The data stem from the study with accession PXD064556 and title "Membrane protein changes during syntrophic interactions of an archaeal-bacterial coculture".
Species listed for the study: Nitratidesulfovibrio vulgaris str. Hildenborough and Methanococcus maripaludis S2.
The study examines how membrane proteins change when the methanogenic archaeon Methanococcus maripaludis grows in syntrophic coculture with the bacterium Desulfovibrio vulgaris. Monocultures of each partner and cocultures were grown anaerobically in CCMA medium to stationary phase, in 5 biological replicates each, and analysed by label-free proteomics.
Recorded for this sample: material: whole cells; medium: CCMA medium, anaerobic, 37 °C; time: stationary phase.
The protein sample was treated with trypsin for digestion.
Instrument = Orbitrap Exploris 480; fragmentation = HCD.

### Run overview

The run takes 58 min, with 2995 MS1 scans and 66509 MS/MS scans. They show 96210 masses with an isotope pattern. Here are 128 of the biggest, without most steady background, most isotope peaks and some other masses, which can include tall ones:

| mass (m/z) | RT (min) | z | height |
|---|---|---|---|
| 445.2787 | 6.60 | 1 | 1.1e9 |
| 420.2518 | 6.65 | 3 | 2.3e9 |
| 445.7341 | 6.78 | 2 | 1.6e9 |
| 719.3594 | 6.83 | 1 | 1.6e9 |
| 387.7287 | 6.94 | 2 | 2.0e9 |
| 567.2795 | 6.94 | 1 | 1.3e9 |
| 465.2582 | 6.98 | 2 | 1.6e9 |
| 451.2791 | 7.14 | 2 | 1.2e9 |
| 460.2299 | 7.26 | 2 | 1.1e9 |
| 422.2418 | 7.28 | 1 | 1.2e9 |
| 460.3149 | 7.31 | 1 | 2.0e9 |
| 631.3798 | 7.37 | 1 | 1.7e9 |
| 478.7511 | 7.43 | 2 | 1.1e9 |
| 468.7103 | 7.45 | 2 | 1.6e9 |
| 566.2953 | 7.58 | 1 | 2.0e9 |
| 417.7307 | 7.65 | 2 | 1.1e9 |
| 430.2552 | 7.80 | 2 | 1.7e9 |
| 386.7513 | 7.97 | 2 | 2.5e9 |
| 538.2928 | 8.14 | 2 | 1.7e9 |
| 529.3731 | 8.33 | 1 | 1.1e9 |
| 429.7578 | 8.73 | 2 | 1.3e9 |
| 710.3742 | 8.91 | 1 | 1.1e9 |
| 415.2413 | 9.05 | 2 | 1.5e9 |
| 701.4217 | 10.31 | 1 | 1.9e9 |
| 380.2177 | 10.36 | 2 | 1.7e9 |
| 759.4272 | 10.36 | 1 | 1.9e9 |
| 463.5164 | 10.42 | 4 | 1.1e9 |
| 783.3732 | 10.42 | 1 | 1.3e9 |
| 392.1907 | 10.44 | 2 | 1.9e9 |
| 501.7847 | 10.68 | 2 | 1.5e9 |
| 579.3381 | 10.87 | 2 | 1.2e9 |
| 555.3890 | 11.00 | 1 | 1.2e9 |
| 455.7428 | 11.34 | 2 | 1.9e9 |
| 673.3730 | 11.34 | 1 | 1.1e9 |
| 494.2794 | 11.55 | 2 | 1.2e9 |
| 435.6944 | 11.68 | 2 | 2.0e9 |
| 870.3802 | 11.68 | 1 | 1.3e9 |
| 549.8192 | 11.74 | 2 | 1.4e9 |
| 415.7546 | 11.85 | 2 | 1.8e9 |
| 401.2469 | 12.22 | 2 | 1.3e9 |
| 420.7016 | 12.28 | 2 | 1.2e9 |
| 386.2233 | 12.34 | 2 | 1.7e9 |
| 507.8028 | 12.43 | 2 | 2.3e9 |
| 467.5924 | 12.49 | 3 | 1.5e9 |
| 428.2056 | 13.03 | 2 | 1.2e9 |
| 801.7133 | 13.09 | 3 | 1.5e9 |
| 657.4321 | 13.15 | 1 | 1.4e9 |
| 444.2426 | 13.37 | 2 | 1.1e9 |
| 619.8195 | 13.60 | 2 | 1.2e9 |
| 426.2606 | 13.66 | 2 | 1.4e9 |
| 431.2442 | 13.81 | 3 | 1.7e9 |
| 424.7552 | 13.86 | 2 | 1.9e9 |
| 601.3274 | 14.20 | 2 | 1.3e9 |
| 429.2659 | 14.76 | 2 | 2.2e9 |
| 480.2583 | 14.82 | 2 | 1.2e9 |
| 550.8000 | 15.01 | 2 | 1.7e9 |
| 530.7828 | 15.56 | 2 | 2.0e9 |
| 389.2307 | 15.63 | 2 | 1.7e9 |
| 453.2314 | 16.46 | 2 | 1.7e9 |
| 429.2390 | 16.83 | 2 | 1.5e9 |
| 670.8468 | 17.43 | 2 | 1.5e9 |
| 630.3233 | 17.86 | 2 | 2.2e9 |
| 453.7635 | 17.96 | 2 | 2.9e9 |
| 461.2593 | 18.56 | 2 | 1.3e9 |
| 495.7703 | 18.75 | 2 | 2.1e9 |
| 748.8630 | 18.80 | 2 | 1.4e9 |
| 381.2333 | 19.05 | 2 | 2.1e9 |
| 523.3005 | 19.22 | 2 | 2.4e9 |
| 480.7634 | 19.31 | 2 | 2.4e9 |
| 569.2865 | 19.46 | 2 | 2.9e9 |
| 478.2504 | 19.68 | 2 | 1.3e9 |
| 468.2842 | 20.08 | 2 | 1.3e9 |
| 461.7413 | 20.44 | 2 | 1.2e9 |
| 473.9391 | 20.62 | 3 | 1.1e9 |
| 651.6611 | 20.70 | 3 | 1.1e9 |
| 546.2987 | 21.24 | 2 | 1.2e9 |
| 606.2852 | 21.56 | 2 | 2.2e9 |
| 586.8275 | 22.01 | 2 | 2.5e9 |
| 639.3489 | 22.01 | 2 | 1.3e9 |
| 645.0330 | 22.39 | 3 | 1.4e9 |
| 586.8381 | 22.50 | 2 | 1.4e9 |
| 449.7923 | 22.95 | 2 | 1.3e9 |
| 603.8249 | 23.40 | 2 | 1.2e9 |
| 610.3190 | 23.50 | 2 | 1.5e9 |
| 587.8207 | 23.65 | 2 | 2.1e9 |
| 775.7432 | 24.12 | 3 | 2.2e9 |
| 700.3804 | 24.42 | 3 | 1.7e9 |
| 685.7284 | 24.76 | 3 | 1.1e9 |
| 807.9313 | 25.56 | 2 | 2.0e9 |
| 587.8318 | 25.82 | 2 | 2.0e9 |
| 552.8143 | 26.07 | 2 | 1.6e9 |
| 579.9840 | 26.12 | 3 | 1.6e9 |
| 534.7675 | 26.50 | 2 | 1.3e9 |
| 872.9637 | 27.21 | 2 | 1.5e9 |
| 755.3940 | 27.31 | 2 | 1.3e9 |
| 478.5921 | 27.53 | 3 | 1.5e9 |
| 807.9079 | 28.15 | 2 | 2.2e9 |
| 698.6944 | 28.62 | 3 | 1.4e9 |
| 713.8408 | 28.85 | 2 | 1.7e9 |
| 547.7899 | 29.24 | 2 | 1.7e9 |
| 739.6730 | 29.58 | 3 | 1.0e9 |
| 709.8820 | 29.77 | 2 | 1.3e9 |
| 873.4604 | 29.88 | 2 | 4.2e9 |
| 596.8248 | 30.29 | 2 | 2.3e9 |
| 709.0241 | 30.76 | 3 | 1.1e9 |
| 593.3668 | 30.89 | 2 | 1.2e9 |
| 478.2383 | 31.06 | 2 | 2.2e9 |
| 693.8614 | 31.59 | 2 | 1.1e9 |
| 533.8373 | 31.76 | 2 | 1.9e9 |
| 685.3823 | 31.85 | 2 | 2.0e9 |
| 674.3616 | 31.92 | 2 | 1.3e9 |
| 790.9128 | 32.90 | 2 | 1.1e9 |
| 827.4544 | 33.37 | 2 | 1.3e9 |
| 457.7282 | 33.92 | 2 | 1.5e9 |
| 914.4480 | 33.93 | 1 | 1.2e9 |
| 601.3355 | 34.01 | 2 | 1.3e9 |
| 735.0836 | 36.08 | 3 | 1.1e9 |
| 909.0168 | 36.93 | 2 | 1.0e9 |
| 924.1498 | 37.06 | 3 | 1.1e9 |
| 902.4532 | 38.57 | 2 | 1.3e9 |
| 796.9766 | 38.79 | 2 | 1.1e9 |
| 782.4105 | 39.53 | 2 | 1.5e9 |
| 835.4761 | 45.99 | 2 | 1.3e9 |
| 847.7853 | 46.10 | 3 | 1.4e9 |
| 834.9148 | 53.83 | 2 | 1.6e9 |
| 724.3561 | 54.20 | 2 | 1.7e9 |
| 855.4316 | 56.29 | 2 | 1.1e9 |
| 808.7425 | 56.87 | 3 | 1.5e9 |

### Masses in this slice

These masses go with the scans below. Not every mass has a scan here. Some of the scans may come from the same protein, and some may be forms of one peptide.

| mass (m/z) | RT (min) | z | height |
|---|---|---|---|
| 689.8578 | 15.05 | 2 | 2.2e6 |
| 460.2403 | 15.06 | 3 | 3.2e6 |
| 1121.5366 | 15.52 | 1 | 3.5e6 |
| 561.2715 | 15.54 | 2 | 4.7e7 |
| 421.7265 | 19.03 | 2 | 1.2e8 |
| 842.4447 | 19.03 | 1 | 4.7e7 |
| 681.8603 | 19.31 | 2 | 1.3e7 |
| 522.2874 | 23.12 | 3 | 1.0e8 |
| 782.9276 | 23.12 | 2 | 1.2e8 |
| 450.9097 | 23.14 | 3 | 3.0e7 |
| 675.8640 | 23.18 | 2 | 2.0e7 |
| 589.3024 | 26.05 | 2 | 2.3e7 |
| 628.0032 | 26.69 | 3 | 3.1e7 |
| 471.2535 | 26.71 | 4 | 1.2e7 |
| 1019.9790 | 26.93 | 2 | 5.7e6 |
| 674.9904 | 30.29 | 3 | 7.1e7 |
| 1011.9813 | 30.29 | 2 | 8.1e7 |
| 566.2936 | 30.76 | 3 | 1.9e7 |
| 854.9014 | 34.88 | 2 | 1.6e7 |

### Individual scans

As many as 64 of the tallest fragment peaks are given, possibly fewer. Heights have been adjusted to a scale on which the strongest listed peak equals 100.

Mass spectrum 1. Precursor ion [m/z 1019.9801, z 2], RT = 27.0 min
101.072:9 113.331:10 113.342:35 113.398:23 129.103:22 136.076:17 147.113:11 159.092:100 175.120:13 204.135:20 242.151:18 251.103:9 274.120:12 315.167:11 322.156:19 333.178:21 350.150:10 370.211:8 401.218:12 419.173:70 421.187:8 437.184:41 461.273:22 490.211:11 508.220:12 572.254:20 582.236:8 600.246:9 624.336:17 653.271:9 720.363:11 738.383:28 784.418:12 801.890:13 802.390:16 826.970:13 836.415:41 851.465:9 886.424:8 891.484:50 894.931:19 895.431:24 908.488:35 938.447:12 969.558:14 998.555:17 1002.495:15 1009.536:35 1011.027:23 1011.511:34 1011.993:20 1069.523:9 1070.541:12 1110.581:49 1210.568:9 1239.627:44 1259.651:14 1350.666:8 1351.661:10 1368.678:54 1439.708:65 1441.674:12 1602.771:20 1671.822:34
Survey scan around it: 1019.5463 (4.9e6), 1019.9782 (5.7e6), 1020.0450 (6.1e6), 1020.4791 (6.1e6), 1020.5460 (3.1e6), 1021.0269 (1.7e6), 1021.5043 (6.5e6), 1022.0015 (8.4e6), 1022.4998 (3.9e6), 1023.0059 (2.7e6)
Rank 1: unknown

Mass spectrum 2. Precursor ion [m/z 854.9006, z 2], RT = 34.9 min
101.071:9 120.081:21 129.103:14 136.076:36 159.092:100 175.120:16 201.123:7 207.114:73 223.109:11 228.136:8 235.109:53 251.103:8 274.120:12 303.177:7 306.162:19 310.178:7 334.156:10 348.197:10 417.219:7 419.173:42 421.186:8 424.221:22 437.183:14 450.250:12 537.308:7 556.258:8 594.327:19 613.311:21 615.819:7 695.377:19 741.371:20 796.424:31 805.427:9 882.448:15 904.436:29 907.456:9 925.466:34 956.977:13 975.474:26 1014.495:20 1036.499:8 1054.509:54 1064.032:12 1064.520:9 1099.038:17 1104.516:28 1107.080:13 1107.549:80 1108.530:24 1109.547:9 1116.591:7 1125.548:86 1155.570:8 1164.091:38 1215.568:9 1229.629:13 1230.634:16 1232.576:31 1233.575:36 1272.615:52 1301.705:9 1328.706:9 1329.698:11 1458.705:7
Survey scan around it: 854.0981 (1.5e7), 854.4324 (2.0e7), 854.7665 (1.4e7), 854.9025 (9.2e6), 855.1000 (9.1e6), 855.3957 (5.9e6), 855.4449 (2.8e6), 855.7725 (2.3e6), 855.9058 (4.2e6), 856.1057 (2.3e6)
Rank 1: YSWFAEETTGLNYK
Estimated confidence: secure
Identified fragments:
y2 +YK 310.178
y3 +N 424.221
y4 +L 537.308
y5 +G 594.327
y6 +T 695.377
y7 +T 796.424
y8 +E 925.466
y9 +E 1054.509
y10 +A 1125.548
y11 +F 1272.615
y12 +W 1458.705
b2 +YS 251.103
b3 +W 437.183
y1-18 129.103
y8-18 907.456
y9-18 1036.499
y10-17 1108.530
b3-18 419.173
a2 223.109
int LN 228.136
int SW 274.120
int WF-28 306.162
int WF 334.156
int SWF 421.186
immonium F 120.081
immonium Y 136.076
immonium W 159.092
Further peaks fit a co-eluting peptide: SFISVDRPVNNVQEAYQYFQR, 3+, precursor 854.10. Ions: y1 175.120, b2 235.109, y2 303.177, y3 450.250, y4 613.311, y5 741.371, b7 805.427, y6 904.436, y7 975.474, y8 1104.516, b11 1229.629, y9 1232.576, b12 1328.706

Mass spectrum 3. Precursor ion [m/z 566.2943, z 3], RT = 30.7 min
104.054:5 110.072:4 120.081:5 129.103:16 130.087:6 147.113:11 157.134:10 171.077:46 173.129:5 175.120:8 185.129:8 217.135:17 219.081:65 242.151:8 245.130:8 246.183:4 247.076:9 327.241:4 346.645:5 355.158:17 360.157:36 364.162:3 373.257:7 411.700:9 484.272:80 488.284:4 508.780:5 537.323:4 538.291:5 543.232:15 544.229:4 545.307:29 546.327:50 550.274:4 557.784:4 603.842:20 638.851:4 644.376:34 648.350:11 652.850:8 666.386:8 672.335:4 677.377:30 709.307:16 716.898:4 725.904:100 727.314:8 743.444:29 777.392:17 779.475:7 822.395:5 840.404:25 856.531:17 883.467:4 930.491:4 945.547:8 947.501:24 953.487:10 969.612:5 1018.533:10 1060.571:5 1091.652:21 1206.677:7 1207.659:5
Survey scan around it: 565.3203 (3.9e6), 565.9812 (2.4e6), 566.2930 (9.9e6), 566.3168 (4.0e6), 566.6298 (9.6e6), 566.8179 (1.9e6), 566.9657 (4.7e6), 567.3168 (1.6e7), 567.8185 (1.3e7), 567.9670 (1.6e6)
Rank 1: DMPFDPSKIKEYVK
Estimated confidence: secure
Identified fragments:
y1 +K 147.113
y2 +V 246.183
y4 +EY 538.291
y5 +K 666.386
y6 +I 779.475
y9 +PSK 1091.652
y9^2 546.327
y10 +D 1206.677
y10^2 603.842
y11^2 +F 677.377
y12^2 +P 725.904
y12^3 484.272
b2 +DM 247.076
y1-18 129.103
y1-17 130.087
y9-18^2 537.323
y12-18^2 716.898
a2 219.081
int PFD 360.157
int PFDPSK 672.335
immonium M 104.054
immonium F 120.081

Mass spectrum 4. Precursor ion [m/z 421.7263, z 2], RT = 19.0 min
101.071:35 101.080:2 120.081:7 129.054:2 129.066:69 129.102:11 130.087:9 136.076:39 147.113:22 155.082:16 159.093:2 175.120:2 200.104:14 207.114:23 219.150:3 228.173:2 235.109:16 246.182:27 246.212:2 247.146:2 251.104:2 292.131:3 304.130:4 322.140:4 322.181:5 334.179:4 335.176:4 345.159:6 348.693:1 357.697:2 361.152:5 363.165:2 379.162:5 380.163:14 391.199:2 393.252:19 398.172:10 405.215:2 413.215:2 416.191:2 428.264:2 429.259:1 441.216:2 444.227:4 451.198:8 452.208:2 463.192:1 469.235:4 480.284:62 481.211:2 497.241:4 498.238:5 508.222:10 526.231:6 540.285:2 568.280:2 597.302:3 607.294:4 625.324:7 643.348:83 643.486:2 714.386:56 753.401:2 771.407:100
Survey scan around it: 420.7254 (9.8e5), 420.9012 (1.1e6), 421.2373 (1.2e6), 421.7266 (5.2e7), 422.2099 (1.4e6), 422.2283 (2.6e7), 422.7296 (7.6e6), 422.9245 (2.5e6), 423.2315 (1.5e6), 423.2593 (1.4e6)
Rank 1: AGAYSFVK
Estimated confidence: secure
Identified fragments:
y1 +K 147.113
y2 +V 246.182
y3 +F 393.252
y4 +S 480.284
y5 +Y 643.348
y5^2 322.181
y6 +A 714.386
y6^2 357.697
y7 +G 771.407
b2 +AG 129.066
b3 +A 200.104
b4 +Y 363.165
y1-18 129.102
y1-17 130.087
y2-18 228.173
y6-18^2 348.693
y7-18 753.401
b4-18 345.159
a2 101.071
p-17^2 413.215
int AY-28 207.114
int FV-28 219.150
int AY 235.109
int FV 247.146
int YS 251.104
int GAY 292.131
int AYS-18 304.130
int AYS 322.140
int SFV 334.179
int GAYS 379.162
int YSF-18 380.163
int YSF 398.172
int YSFV 497.241
immonium F 120.081
immonium Y 136.076

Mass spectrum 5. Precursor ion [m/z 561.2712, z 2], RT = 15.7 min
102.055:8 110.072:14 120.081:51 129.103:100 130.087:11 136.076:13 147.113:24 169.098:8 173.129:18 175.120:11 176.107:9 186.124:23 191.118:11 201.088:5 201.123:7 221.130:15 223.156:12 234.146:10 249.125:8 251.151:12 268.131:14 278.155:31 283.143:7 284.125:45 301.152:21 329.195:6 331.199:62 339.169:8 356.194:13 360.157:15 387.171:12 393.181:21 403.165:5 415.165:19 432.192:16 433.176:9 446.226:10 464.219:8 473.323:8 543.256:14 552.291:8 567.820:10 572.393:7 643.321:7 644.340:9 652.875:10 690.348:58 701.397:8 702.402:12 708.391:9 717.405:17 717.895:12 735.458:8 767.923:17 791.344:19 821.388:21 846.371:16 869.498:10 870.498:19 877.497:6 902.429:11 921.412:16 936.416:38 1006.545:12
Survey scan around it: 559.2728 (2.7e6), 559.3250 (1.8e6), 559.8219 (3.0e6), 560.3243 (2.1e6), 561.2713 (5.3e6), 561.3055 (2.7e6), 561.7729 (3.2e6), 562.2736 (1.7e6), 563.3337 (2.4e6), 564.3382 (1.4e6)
Rank 1: GKDMPFDPSK
Estimated confidence: secure
Identified fragments:
y1 +K 147.113
y2 +S 234.146
y3 +P 331.199
y4 +D 446.226
y6 +PF 690.348
y7 +M 821.388
y8 +D 936.416
b2 +GK 186.124
b3 +D 301.152
b4 +M 432.192
b7 +PFD 791.344
y1-18 129.103
y1-17 130.087
b2-17 169.098
b3-18 283.143
b3-17 284.125
b4-17 415.165
b7-18^2 387.171
int PFD 360.157
immonium F 120.081

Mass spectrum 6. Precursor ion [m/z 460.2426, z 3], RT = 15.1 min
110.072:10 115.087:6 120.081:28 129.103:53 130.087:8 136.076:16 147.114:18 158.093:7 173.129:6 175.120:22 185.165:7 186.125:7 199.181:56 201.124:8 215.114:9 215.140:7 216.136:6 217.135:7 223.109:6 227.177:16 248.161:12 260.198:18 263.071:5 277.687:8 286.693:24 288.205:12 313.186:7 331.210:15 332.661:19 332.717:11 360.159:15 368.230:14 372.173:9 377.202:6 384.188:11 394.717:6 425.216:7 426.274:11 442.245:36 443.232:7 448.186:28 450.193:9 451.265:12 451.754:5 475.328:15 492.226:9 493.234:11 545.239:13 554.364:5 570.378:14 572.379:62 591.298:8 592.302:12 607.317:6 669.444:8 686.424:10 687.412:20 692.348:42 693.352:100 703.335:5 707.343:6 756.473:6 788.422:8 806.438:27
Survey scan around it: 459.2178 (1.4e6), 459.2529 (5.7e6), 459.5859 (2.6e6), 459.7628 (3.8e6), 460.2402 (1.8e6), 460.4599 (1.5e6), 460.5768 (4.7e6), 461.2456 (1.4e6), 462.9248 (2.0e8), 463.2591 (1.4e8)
Rank 1: GKDM[Oxidation]PFDPSKIK
Estimated confidence: secure
Identified fragments:
y1 +K 147.114
y2 +I 260.198
y4 +SK 475.328
y5 +P 572.379
y5^2 286.693
y6 +D 687.412
b2 +GK 186.125
b4 +DM[Oxidation] 448.186
b5 +P 545.239
y1-18 129.103
y1-17 130.087
y5-18 554.364
y5-18^2 277.687
b4-64 384.188
int PSK 313.186
int PFD 360.159
int PSKI 426.274
immonium F 120.081

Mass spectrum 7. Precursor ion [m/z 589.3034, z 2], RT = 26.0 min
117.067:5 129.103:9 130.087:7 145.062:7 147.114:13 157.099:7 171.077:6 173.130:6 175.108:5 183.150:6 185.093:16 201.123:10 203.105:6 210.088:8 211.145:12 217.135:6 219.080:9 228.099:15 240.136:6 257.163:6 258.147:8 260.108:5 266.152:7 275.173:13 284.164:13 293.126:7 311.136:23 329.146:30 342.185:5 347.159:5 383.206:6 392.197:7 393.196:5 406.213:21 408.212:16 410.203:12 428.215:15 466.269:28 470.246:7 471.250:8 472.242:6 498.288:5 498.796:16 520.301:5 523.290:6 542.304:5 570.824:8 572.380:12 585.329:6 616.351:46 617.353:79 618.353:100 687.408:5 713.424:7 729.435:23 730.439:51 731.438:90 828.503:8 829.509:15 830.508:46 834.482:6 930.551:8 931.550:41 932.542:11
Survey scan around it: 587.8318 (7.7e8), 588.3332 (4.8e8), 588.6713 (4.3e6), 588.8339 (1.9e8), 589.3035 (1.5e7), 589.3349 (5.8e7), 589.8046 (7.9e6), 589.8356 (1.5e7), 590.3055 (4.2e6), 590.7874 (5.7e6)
Compared with scan 3, this peptide measures about 519.27 Da lighter. Shared peaks include that scan's y1. Moved by the same mass, divided by the ion's charge: that scan's y9 to 572.380 (y5 here), y10 to 687.408 (y6 here), y12^2 to 466.269 (y8^2 here).
Rank 1: DMPFDPSKIK
Estimated confidence: probable
Identified fragments:
y1 +K 147.114
y5 572.380
y6 +D 687.408
y7 +F 834.482
y8^2 +P 466.269
y1-18 129.103
y1-17 130.087
a2 219.080
Further peaks fit a co-eluting peptide: GSTTVLPIMQK, 2+, precursor 587.83. Ions: b2 145.062, y2 275.173, b4 347.159, y3 406.213, y5 616.351, y6 729.435, y7 828.503

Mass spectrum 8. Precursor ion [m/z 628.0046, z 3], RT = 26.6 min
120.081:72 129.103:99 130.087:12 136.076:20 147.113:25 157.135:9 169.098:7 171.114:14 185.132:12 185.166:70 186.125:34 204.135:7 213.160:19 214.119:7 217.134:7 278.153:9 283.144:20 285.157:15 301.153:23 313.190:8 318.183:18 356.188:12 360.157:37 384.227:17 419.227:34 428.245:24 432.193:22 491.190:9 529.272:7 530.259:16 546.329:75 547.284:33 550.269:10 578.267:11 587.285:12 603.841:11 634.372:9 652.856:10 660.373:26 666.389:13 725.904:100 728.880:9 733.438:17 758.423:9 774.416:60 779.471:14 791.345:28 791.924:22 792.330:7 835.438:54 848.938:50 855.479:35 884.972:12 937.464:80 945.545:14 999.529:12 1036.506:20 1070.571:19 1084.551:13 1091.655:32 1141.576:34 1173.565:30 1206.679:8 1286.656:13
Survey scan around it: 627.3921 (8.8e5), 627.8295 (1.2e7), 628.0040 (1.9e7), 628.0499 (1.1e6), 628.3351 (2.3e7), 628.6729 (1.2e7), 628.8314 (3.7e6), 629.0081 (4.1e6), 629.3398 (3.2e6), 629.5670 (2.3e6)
Compared with scan 3, this peptide measures about 185.13 Da heavier. Shared peaks include that scan's y1, y5, y6, y9, y9^2, y10, y10^2 and y12^2.
Rank 1: GKDMPFDPSKIKEYVK
Estimated confidence: secure
Identified fragments:
y1 +K 147.113
y5 666.389
y6 +I 779.471
y9 +PSK 1091.655
y9^2 546.329
y10 +D 1206.679
y10^2 603.841
y12^2 +PF 725.904
y14^2 +DM 848.938
b2 +GK 186.125
b3 +D 301.153
b4 +M 432.193
b7 +PFD 791.345
y1-18 129.103
y1-17 130.087
b2-17 169.098
b3-18 283.144
int PSK 313.190
int PFD 360.157
immonium F 120.081
immonium Y 136.076
Further peaks fit a co-eluting peptide: LGFYNIQGGTGK, 2+, precursor 627.83. Ions: b2 171.114, y2 204.135, b3 318.183, y5 419.227, y6 547.284, y7 660.373, y8 774.416, y10 1084.551, y11 1141.576

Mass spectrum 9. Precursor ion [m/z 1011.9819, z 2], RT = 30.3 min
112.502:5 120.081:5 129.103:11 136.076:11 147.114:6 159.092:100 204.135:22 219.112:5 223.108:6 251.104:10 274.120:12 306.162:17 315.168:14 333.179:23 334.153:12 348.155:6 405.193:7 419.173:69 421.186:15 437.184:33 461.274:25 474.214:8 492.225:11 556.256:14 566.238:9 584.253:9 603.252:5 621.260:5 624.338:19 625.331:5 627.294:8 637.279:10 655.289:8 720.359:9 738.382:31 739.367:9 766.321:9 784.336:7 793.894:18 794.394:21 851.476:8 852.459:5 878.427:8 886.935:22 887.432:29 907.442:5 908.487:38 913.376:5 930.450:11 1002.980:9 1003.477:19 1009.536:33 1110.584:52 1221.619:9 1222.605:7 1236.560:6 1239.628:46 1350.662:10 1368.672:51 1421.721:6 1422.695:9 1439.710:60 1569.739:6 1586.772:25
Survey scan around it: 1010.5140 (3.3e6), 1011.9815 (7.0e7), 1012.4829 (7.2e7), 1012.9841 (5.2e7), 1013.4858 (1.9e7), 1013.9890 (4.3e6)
Against scan 2, the neutral mass is about 314.16 Da heavier. The peaks in common include scan 2's b2 and b3. Shifted by that mass: scan 2's y2 to 624.338 (y5 here), y3 to 738.382 (y6 here), y5 to 908.487 (y8 here), y6 to 1009.536 (y9 here), y7 to 1110.584 (y10 here).
Rank 1: YSWFAEETTGLNYKEGK
Estimated confidence: secure
Identified fragments:
y1 +K 147.114
y2 +G 204.135
y3 +E 333.179
y4 +K 461.274
y5 +Y 624.338
y6 +N 738.382
y8 +GL 908.487
y9 +T 1009.536
y10 +T 1110.584
y11 +E 1239.628
y12 +E 1368.672
y13 +A 1439.710
y13^2 720.359
y14 +F 1586.772
y14^2 793.894
y15^2 +W 886.935
y16^2 +S 930.450
b2 +YS 251.104
b3 +W 437.184
b4 +F 584.253
b5 +A 655.289
b6 +E 784.336
b7 +E 913.376
y1-18 129.103
y3-18 315.168
y11-18 1221.619
y11-17 1222.605
y12-18 1350.662
y13-17 1422.695
y14-17 1569.739
y15-17^2 878.427
b3-18 419.173
b4-18 566.238
b5-18 637.279
b6-18 766.321
a2 223.108
a4 556.256
a5 627.294
p-18^2 1002.980
p-17^2 1003.477
int FA 219.112
int SW 274.120
int FAE 348.155
int WFA 405.193
int SWF 421.186
int SWFA 492.225
immonium F 120.081
immonium Y 136.076
immonium W 159.092
y14^2 13C 794.394
y15^2 13C 887.432

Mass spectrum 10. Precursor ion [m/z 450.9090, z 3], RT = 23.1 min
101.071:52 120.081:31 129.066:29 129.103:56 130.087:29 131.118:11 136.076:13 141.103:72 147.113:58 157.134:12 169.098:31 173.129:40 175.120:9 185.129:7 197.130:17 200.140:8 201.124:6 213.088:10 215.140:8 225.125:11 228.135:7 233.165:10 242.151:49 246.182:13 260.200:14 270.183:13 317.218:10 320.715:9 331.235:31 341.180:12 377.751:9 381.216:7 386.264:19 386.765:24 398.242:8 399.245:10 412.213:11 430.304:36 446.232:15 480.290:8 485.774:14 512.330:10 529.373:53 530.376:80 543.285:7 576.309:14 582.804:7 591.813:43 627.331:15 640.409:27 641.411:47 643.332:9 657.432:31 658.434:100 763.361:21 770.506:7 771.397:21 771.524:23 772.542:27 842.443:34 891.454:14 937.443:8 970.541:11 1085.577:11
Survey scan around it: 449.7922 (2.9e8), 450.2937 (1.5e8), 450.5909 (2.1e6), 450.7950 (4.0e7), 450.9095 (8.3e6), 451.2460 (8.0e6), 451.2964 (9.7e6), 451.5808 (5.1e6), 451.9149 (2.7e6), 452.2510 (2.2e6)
Against scan 4, the neutral mass is about 508.27 Da heavier. Shared peaks include scan 4's y1, y2, y4 and y7.
Rank 1: PAPDKAGAYSFVK
Estimated confidence: secure
Identified fragments:
y1 +K 147.113
y2 +V 246.182
y3^2 +F 197.130
y4 +S 480.290
y7 +GAY 771.397
y8 +A 842.443
y9 +K 970.541
y9^2 485.774
y10 +D 1085.577
y10^2 543.285
y11^2 +P 591.813
y12^2 +A 627.331
b2 +PA 169.098
y1-18 129.103
y1-17 130.087
y11-18^2 582.804
a2 141.103
immonium F 120.081
immonium Y 136.076

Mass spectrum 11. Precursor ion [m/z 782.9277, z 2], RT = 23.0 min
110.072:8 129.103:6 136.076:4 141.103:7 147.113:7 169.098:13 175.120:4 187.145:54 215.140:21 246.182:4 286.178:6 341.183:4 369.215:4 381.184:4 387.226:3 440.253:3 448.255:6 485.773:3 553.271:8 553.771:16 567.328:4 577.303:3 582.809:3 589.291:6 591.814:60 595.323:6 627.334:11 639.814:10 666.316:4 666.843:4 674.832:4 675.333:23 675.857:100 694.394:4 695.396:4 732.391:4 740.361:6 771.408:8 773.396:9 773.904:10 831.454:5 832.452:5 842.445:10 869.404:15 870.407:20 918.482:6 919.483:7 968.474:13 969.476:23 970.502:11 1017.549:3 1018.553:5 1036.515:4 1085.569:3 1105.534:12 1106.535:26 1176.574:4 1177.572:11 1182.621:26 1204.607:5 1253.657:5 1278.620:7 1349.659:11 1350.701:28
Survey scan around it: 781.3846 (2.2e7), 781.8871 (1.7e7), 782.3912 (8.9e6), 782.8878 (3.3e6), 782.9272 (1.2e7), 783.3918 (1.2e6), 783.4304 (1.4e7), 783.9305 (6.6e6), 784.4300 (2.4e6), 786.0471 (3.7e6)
Relative to scan 10, this peptide measures about 214.14 Da heavier. The two peak together, so the shorter may have broken off the longer in the ion source. Recurring here: scan 10's y1, y2, y7, y8, y9^2, y11^2 and y12^2.
Rank 1: TIPAPDKAGAYSFVK
Estimated confidence: secure
Identified fragments:
y1 +K 147.113
y2 +V 246.182
y7 771.408
y8 +A 842.445
y9^2 +K 485.773
y11 +PD 1182.621
y11^2 591.814
y12 +A 1253.657
y12^2 627.334
y13 +P 1350.701
y13^2 675.857
b2 +TI 215.140
b11 1085.569
y1-18 129.103
y11-18^2 582.809
b6-18 577.303
a2 187.145
int PA-28 141.103
int PA 169.098
int PDK 341.183
immonium Y 136.076

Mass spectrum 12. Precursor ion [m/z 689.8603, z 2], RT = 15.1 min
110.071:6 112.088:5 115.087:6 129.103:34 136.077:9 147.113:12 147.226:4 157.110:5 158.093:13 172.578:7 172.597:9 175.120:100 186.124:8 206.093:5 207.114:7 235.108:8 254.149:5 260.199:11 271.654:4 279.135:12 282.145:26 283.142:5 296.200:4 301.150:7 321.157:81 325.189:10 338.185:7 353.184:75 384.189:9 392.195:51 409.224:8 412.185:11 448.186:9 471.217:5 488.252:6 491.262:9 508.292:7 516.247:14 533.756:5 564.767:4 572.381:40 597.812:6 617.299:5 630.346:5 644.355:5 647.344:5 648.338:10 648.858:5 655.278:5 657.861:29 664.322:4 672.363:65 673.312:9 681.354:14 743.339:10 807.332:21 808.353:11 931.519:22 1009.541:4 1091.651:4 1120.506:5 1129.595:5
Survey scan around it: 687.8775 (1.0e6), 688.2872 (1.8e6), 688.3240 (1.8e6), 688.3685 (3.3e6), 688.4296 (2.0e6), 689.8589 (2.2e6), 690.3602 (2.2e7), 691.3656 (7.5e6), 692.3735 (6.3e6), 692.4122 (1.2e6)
Same neutral mass as scan 6, at another charge and at about the same time. The peaks in common include scan 6's b2, b4, y1, y2 and y5.
Rank 1: GKDM[Oxidation]PFDPSKIK
Estimated confidence: secure
Identified fragments:
y1 +K 147.113
y2 +I 260.199
y5 +PSK 572.381
y8 +PFD 931.519
b2 +GK 186.124
b3 +D 301.150
b4 +M[Oxidation] 448.186
b7 +PFD 807.332
y1-18 129.103
y7-17^2 409.224
y10-64 1129.595
b3-18 283.142
b4-64 384.189
b7-64 743.339
p-17^2 681.354

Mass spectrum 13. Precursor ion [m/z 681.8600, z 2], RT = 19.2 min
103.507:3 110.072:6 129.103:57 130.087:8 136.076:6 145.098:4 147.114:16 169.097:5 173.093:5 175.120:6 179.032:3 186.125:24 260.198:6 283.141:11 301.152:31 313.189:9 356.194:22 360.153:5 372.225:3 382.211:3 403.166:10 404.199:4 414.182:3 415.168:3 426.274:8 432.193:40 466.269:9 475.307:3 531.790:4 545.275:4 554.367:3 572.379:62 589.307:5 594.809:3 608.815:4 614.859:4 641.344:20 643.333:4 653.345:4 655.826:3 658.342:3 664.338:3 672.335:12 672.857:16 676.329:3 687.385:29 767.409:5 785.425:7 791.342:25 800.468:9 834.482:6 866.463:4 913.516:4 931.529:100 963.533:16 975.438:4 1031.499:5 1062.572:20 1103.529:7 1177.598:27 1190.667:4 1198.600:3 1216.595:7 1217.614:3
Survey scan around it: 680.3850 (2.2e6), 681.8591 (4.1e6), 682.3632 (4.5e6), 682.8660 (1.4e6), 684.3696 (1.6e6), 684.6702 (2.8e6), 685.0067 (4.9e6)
Relative to scan 6, this peptide measures about 16.00 Da lighter. Recurring here: that scan's b2, y1, y2 and y5. Moved by the same mass: scan 6's b4 to 432.193.
Rank 1: GKDMPFDPSKIK
Estimated confidence: secure
Identified fragments:
y1 +K 147.114
y2 +I 260.198
y5 +PSK 572.379
y7 +FD 834.482
y8 +P 931.529
y8^2 466.269
y9 +M 1062.572
y9^2 531.790
y10 +D 1177.598
y10^2 589.307
y11^2 +K 653.345
b2 +GK 186.125
b3 +D 301.152
b4 +M 432.193
b7 +PFD 791.342
b9 +PS 975.438
b10 +K 1103.529
y1-18 129.103
y1-17 130.087
y5-18 554.367
y8-18 913.516
b2-17 169.097
b3-18 283.141
b4-18 414.182
b4-17 415.168
b11-18 1198.600
a4 404.199
p-18^2 672.857
int PSK 313.189
int PSKI 426.274
int PFDPSK 672.335

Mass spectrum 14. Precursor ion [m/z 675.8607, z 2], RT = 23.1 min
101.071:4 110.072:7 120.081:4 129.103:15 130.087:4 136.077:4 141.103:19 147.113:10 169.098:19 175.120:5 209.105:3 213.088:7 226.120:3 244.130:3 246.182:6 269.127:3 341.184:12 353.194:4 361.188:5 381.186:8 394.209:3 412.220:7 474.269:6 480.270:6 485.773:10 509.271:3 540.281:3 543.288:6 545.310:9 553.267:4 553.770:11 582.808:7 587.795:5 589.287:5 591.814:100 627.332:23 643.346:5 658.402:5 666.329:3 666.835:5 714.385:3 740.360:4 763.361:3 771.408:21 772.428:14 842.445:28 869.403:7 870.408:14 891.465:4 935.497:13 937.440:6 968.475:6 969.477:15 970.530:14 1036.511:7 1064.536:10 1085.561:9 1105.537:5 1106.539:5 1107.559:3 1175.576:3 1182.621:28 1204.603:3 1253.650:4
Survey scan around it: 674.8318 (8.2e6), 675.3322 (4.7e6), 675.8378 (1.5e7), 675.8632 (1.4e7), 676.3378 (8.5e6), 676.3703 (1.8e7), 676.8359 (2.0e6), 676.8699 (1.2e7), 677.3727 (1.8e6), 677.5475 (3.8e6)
The same neutral mass as scan 10, in a different charge state and at about the same time. Shared peaks include that scan's y7, y8, y9, y9^2, y10, y10^2, y11^2 and y12^2.
Rank 1: PAPDKAGAYSFVK
Estimated confidence: secure
Identified fragments:
y1 +K 147.113
y2 +V 246.182
y5 +YSF 643.346
y6 +A 714.385
y7 +G 771.408
y8 +A 842.445
y9 +K 970.530
y9^2 485.773
y10 +D 1085.561
y10^2 543.288
y11 +P 1182.621
y11^2 591.814
y12 +A 1253.650
y12^2 627.332
b2 +PA 169.098
b5 +PDK 509.271
b11 1105.537
b11^2 553.267
b12 +V 1204.603
y1-18 129.103
y1-17 130.087
y11-18^2 582.808
a2 141.103
int PD 213.088
int DK 244.130
int PDK 341.184
int APDK 412.220
int PDKAGA 540.281
immonium F 120.081
immonium Y 136.077
b11 13C 1106.539

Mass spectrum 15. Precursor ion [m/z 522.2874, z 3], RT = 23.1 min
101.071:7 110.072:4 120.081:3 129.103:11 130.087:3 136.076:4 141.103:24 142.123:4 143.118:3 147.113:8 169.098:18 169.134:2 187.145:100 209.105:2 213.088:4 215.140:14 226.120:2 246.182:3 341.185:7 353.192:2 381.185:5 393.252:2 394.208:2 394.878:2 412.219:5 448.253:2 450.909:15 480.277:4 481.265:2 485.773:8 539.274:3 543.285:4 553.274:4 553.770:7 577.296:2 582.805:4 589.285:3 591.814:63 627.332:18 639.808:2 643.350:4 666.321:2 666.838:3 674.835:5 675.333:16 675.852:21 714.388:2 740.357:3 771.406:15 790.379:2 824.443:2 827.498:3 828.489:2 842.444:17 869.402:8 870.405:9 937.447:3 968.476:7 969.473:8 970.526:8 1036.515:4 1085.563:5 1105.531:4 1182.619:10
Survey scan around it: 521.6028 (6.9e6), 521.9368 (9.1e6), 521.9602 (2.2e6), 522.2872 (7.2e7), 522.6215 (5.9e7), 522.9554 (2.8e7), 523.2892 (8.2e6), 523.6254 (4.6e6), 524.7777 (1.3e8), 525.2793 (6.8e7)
Same neutral mass as scan 11, at another charge and at about the same time. Recurring here: scan 11's y2, y7, y8, y9^2, y11, y11^2, y12^2 and y13^2.
Rank 1: TIPAPDKAGAYSFVK
Estimated confidence: secure
Identified fragments:
y1 +K 147.113
y2 +V 246.182
y3 +F 393.252
y5 +YS 643.350
y6 +A 714.388
y7 +G 771.406
y8 +A 842.444
y9^2 +K 485.773
y11 +PD 1182.619
y11^2 591.814
y12^2 +A 627.332
y13^2 +P 675.852
y13^3 450.909
b2 +TI 215.140
b11 1085.563
b11^2 543.285
y1-18 129.103
y1-17 130.087
y11-18^2 582.805
b6-18 577.296
a2 187.145
int PA-28 141.103
int PA 169.098
int PD 213.088
int PDK 341.185
int APDK 412.219
immonium F 120.081
immonium Y 136.076

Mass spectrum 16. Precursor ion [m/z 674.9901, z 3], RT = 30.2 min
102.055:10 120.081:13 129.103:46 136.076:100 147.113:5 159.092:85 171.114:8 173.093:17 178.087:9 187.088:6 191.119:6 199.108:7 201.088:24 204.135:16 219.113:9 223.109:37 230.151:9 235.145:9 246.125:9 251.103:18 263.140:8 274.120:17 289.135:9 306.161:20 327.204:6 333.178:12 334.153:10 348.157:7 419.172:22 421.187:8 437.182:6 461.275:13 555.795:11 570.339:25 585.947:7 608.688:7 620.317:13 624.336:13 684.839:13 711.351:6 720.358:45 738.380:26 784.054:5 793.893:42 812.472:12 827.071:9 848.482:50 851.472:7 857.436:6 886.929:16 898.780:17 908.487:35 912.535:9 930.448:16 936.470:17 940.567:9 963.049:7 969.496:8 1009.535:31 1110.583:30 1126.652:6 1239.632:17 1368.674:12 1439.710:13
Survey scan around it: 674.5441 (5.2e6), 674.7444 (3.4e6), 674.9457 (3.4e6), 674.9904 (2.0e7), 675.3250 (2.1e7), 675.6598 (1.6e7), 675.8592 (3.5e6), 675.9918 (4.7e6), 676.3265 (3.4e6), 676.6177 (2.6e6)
Same neutral mass as scan 9, in a different charge state and at about the same time. The peaks in common include scan 9's y10, y11, y12, y13, y13^2, y14^2, y15^2 and y16^2.
Rank 1: YSWFAEETTGLNYKEGK
Estimated confidence: secure
Identified fragments:
y1 +K 147.113
y2 +G 204.135
y3 +E 333.178
y4 +K 461.275
y5 +Y 624.336
y6 +N 738.380
y7 +L 851.472
y8 +G 908.487
y9 +T 1009.535
y10 +T 1110.583
y10^2 555.795
y11 +E 1239.632
y11^2 620.317
y12 +E 1368.674
y12^2 684.839
y13 +A 1439.710
y13^2 720.358
y14^2 +F 793.893
y15^2 +W 886.929
y16^2 +S 930.448
b2 +YS 251.103
b3 +W 437.182
y1-18 129.103
y13-18^2 711.351
b3-18 419.172
a2 223.109
int GL 171.114
int AE-28 173.093
int FA-28 191.119
int AE 201.088
int FA 219.113
int SW-28 246.125
int SW 274.120
int FAE 348.157
int SWF 421.187
immonium E 102.055
immonium F 120.081
immonium Y 136.076
immonium W 159.092

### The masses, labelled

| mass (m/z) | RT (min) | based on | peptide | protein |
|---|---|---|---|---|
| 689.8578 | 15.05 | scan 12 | GKDM[Oxidation]PFDPSKIK | hysA |
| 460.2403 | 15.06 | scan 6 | GKDM[Oxidation]PFDPSKIK | hysA |
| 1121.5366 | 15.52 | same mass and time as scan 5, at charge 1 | GKDMPFDPSK | hysA |
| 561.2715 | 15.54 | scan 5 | GKDMPFDPSK | hysA |
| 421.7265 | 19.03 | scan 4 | AGAYSFVK | hysA |
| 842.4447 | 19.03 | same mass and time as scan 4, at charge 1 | AGAYSFVK | hysA |
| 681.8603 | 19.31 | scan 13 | GKDMPFDPSKIK | hysA |
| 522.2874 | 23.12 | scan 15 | TIPAPDKAGAYSFVK | hysA |
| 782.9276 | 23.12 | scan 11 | TIPAPDKAGAYSFVK | hysA |
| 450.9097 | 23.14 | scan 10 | PAPDKAGAYSFVK | hysA |
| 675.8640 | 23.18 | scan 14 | PAPDKAGAYSFVK | hysA |
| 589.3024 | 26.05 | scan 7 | DMPFDPSKIK | hysA |
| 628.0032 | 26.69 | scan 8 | GKDMPFDPSKIKEYVK | hysA |
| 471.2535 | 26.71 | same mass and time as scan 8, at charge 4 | GKDMPFDPSKIKEYVK | hysA |
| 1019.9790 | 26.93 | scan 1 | unknown | - |
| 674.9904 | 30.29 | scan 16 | YSWFAEETTGLNYKEGK | hysA |
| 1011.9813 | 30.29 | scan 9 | YSWFAEETTGLNYKEGK | hysA |
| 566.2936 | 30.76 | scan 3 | DMPFDPSKIKEYVK | hysA |
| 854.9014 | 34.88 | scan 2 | YSWFAEETTGLNYK | hysA |

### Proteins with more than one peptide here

- Scans 2, 3, 4, 5, 6, 7, 8, 9, 10, 11, 12, 13, 14, 15 and 16: 10 peptides of Periplasmic [NiFe] hydrogenase large subunit (hysA, Q72AS3, Nitratidesulfovibrio vulgaris). These scans cover residues 270-317 of its 510 residues.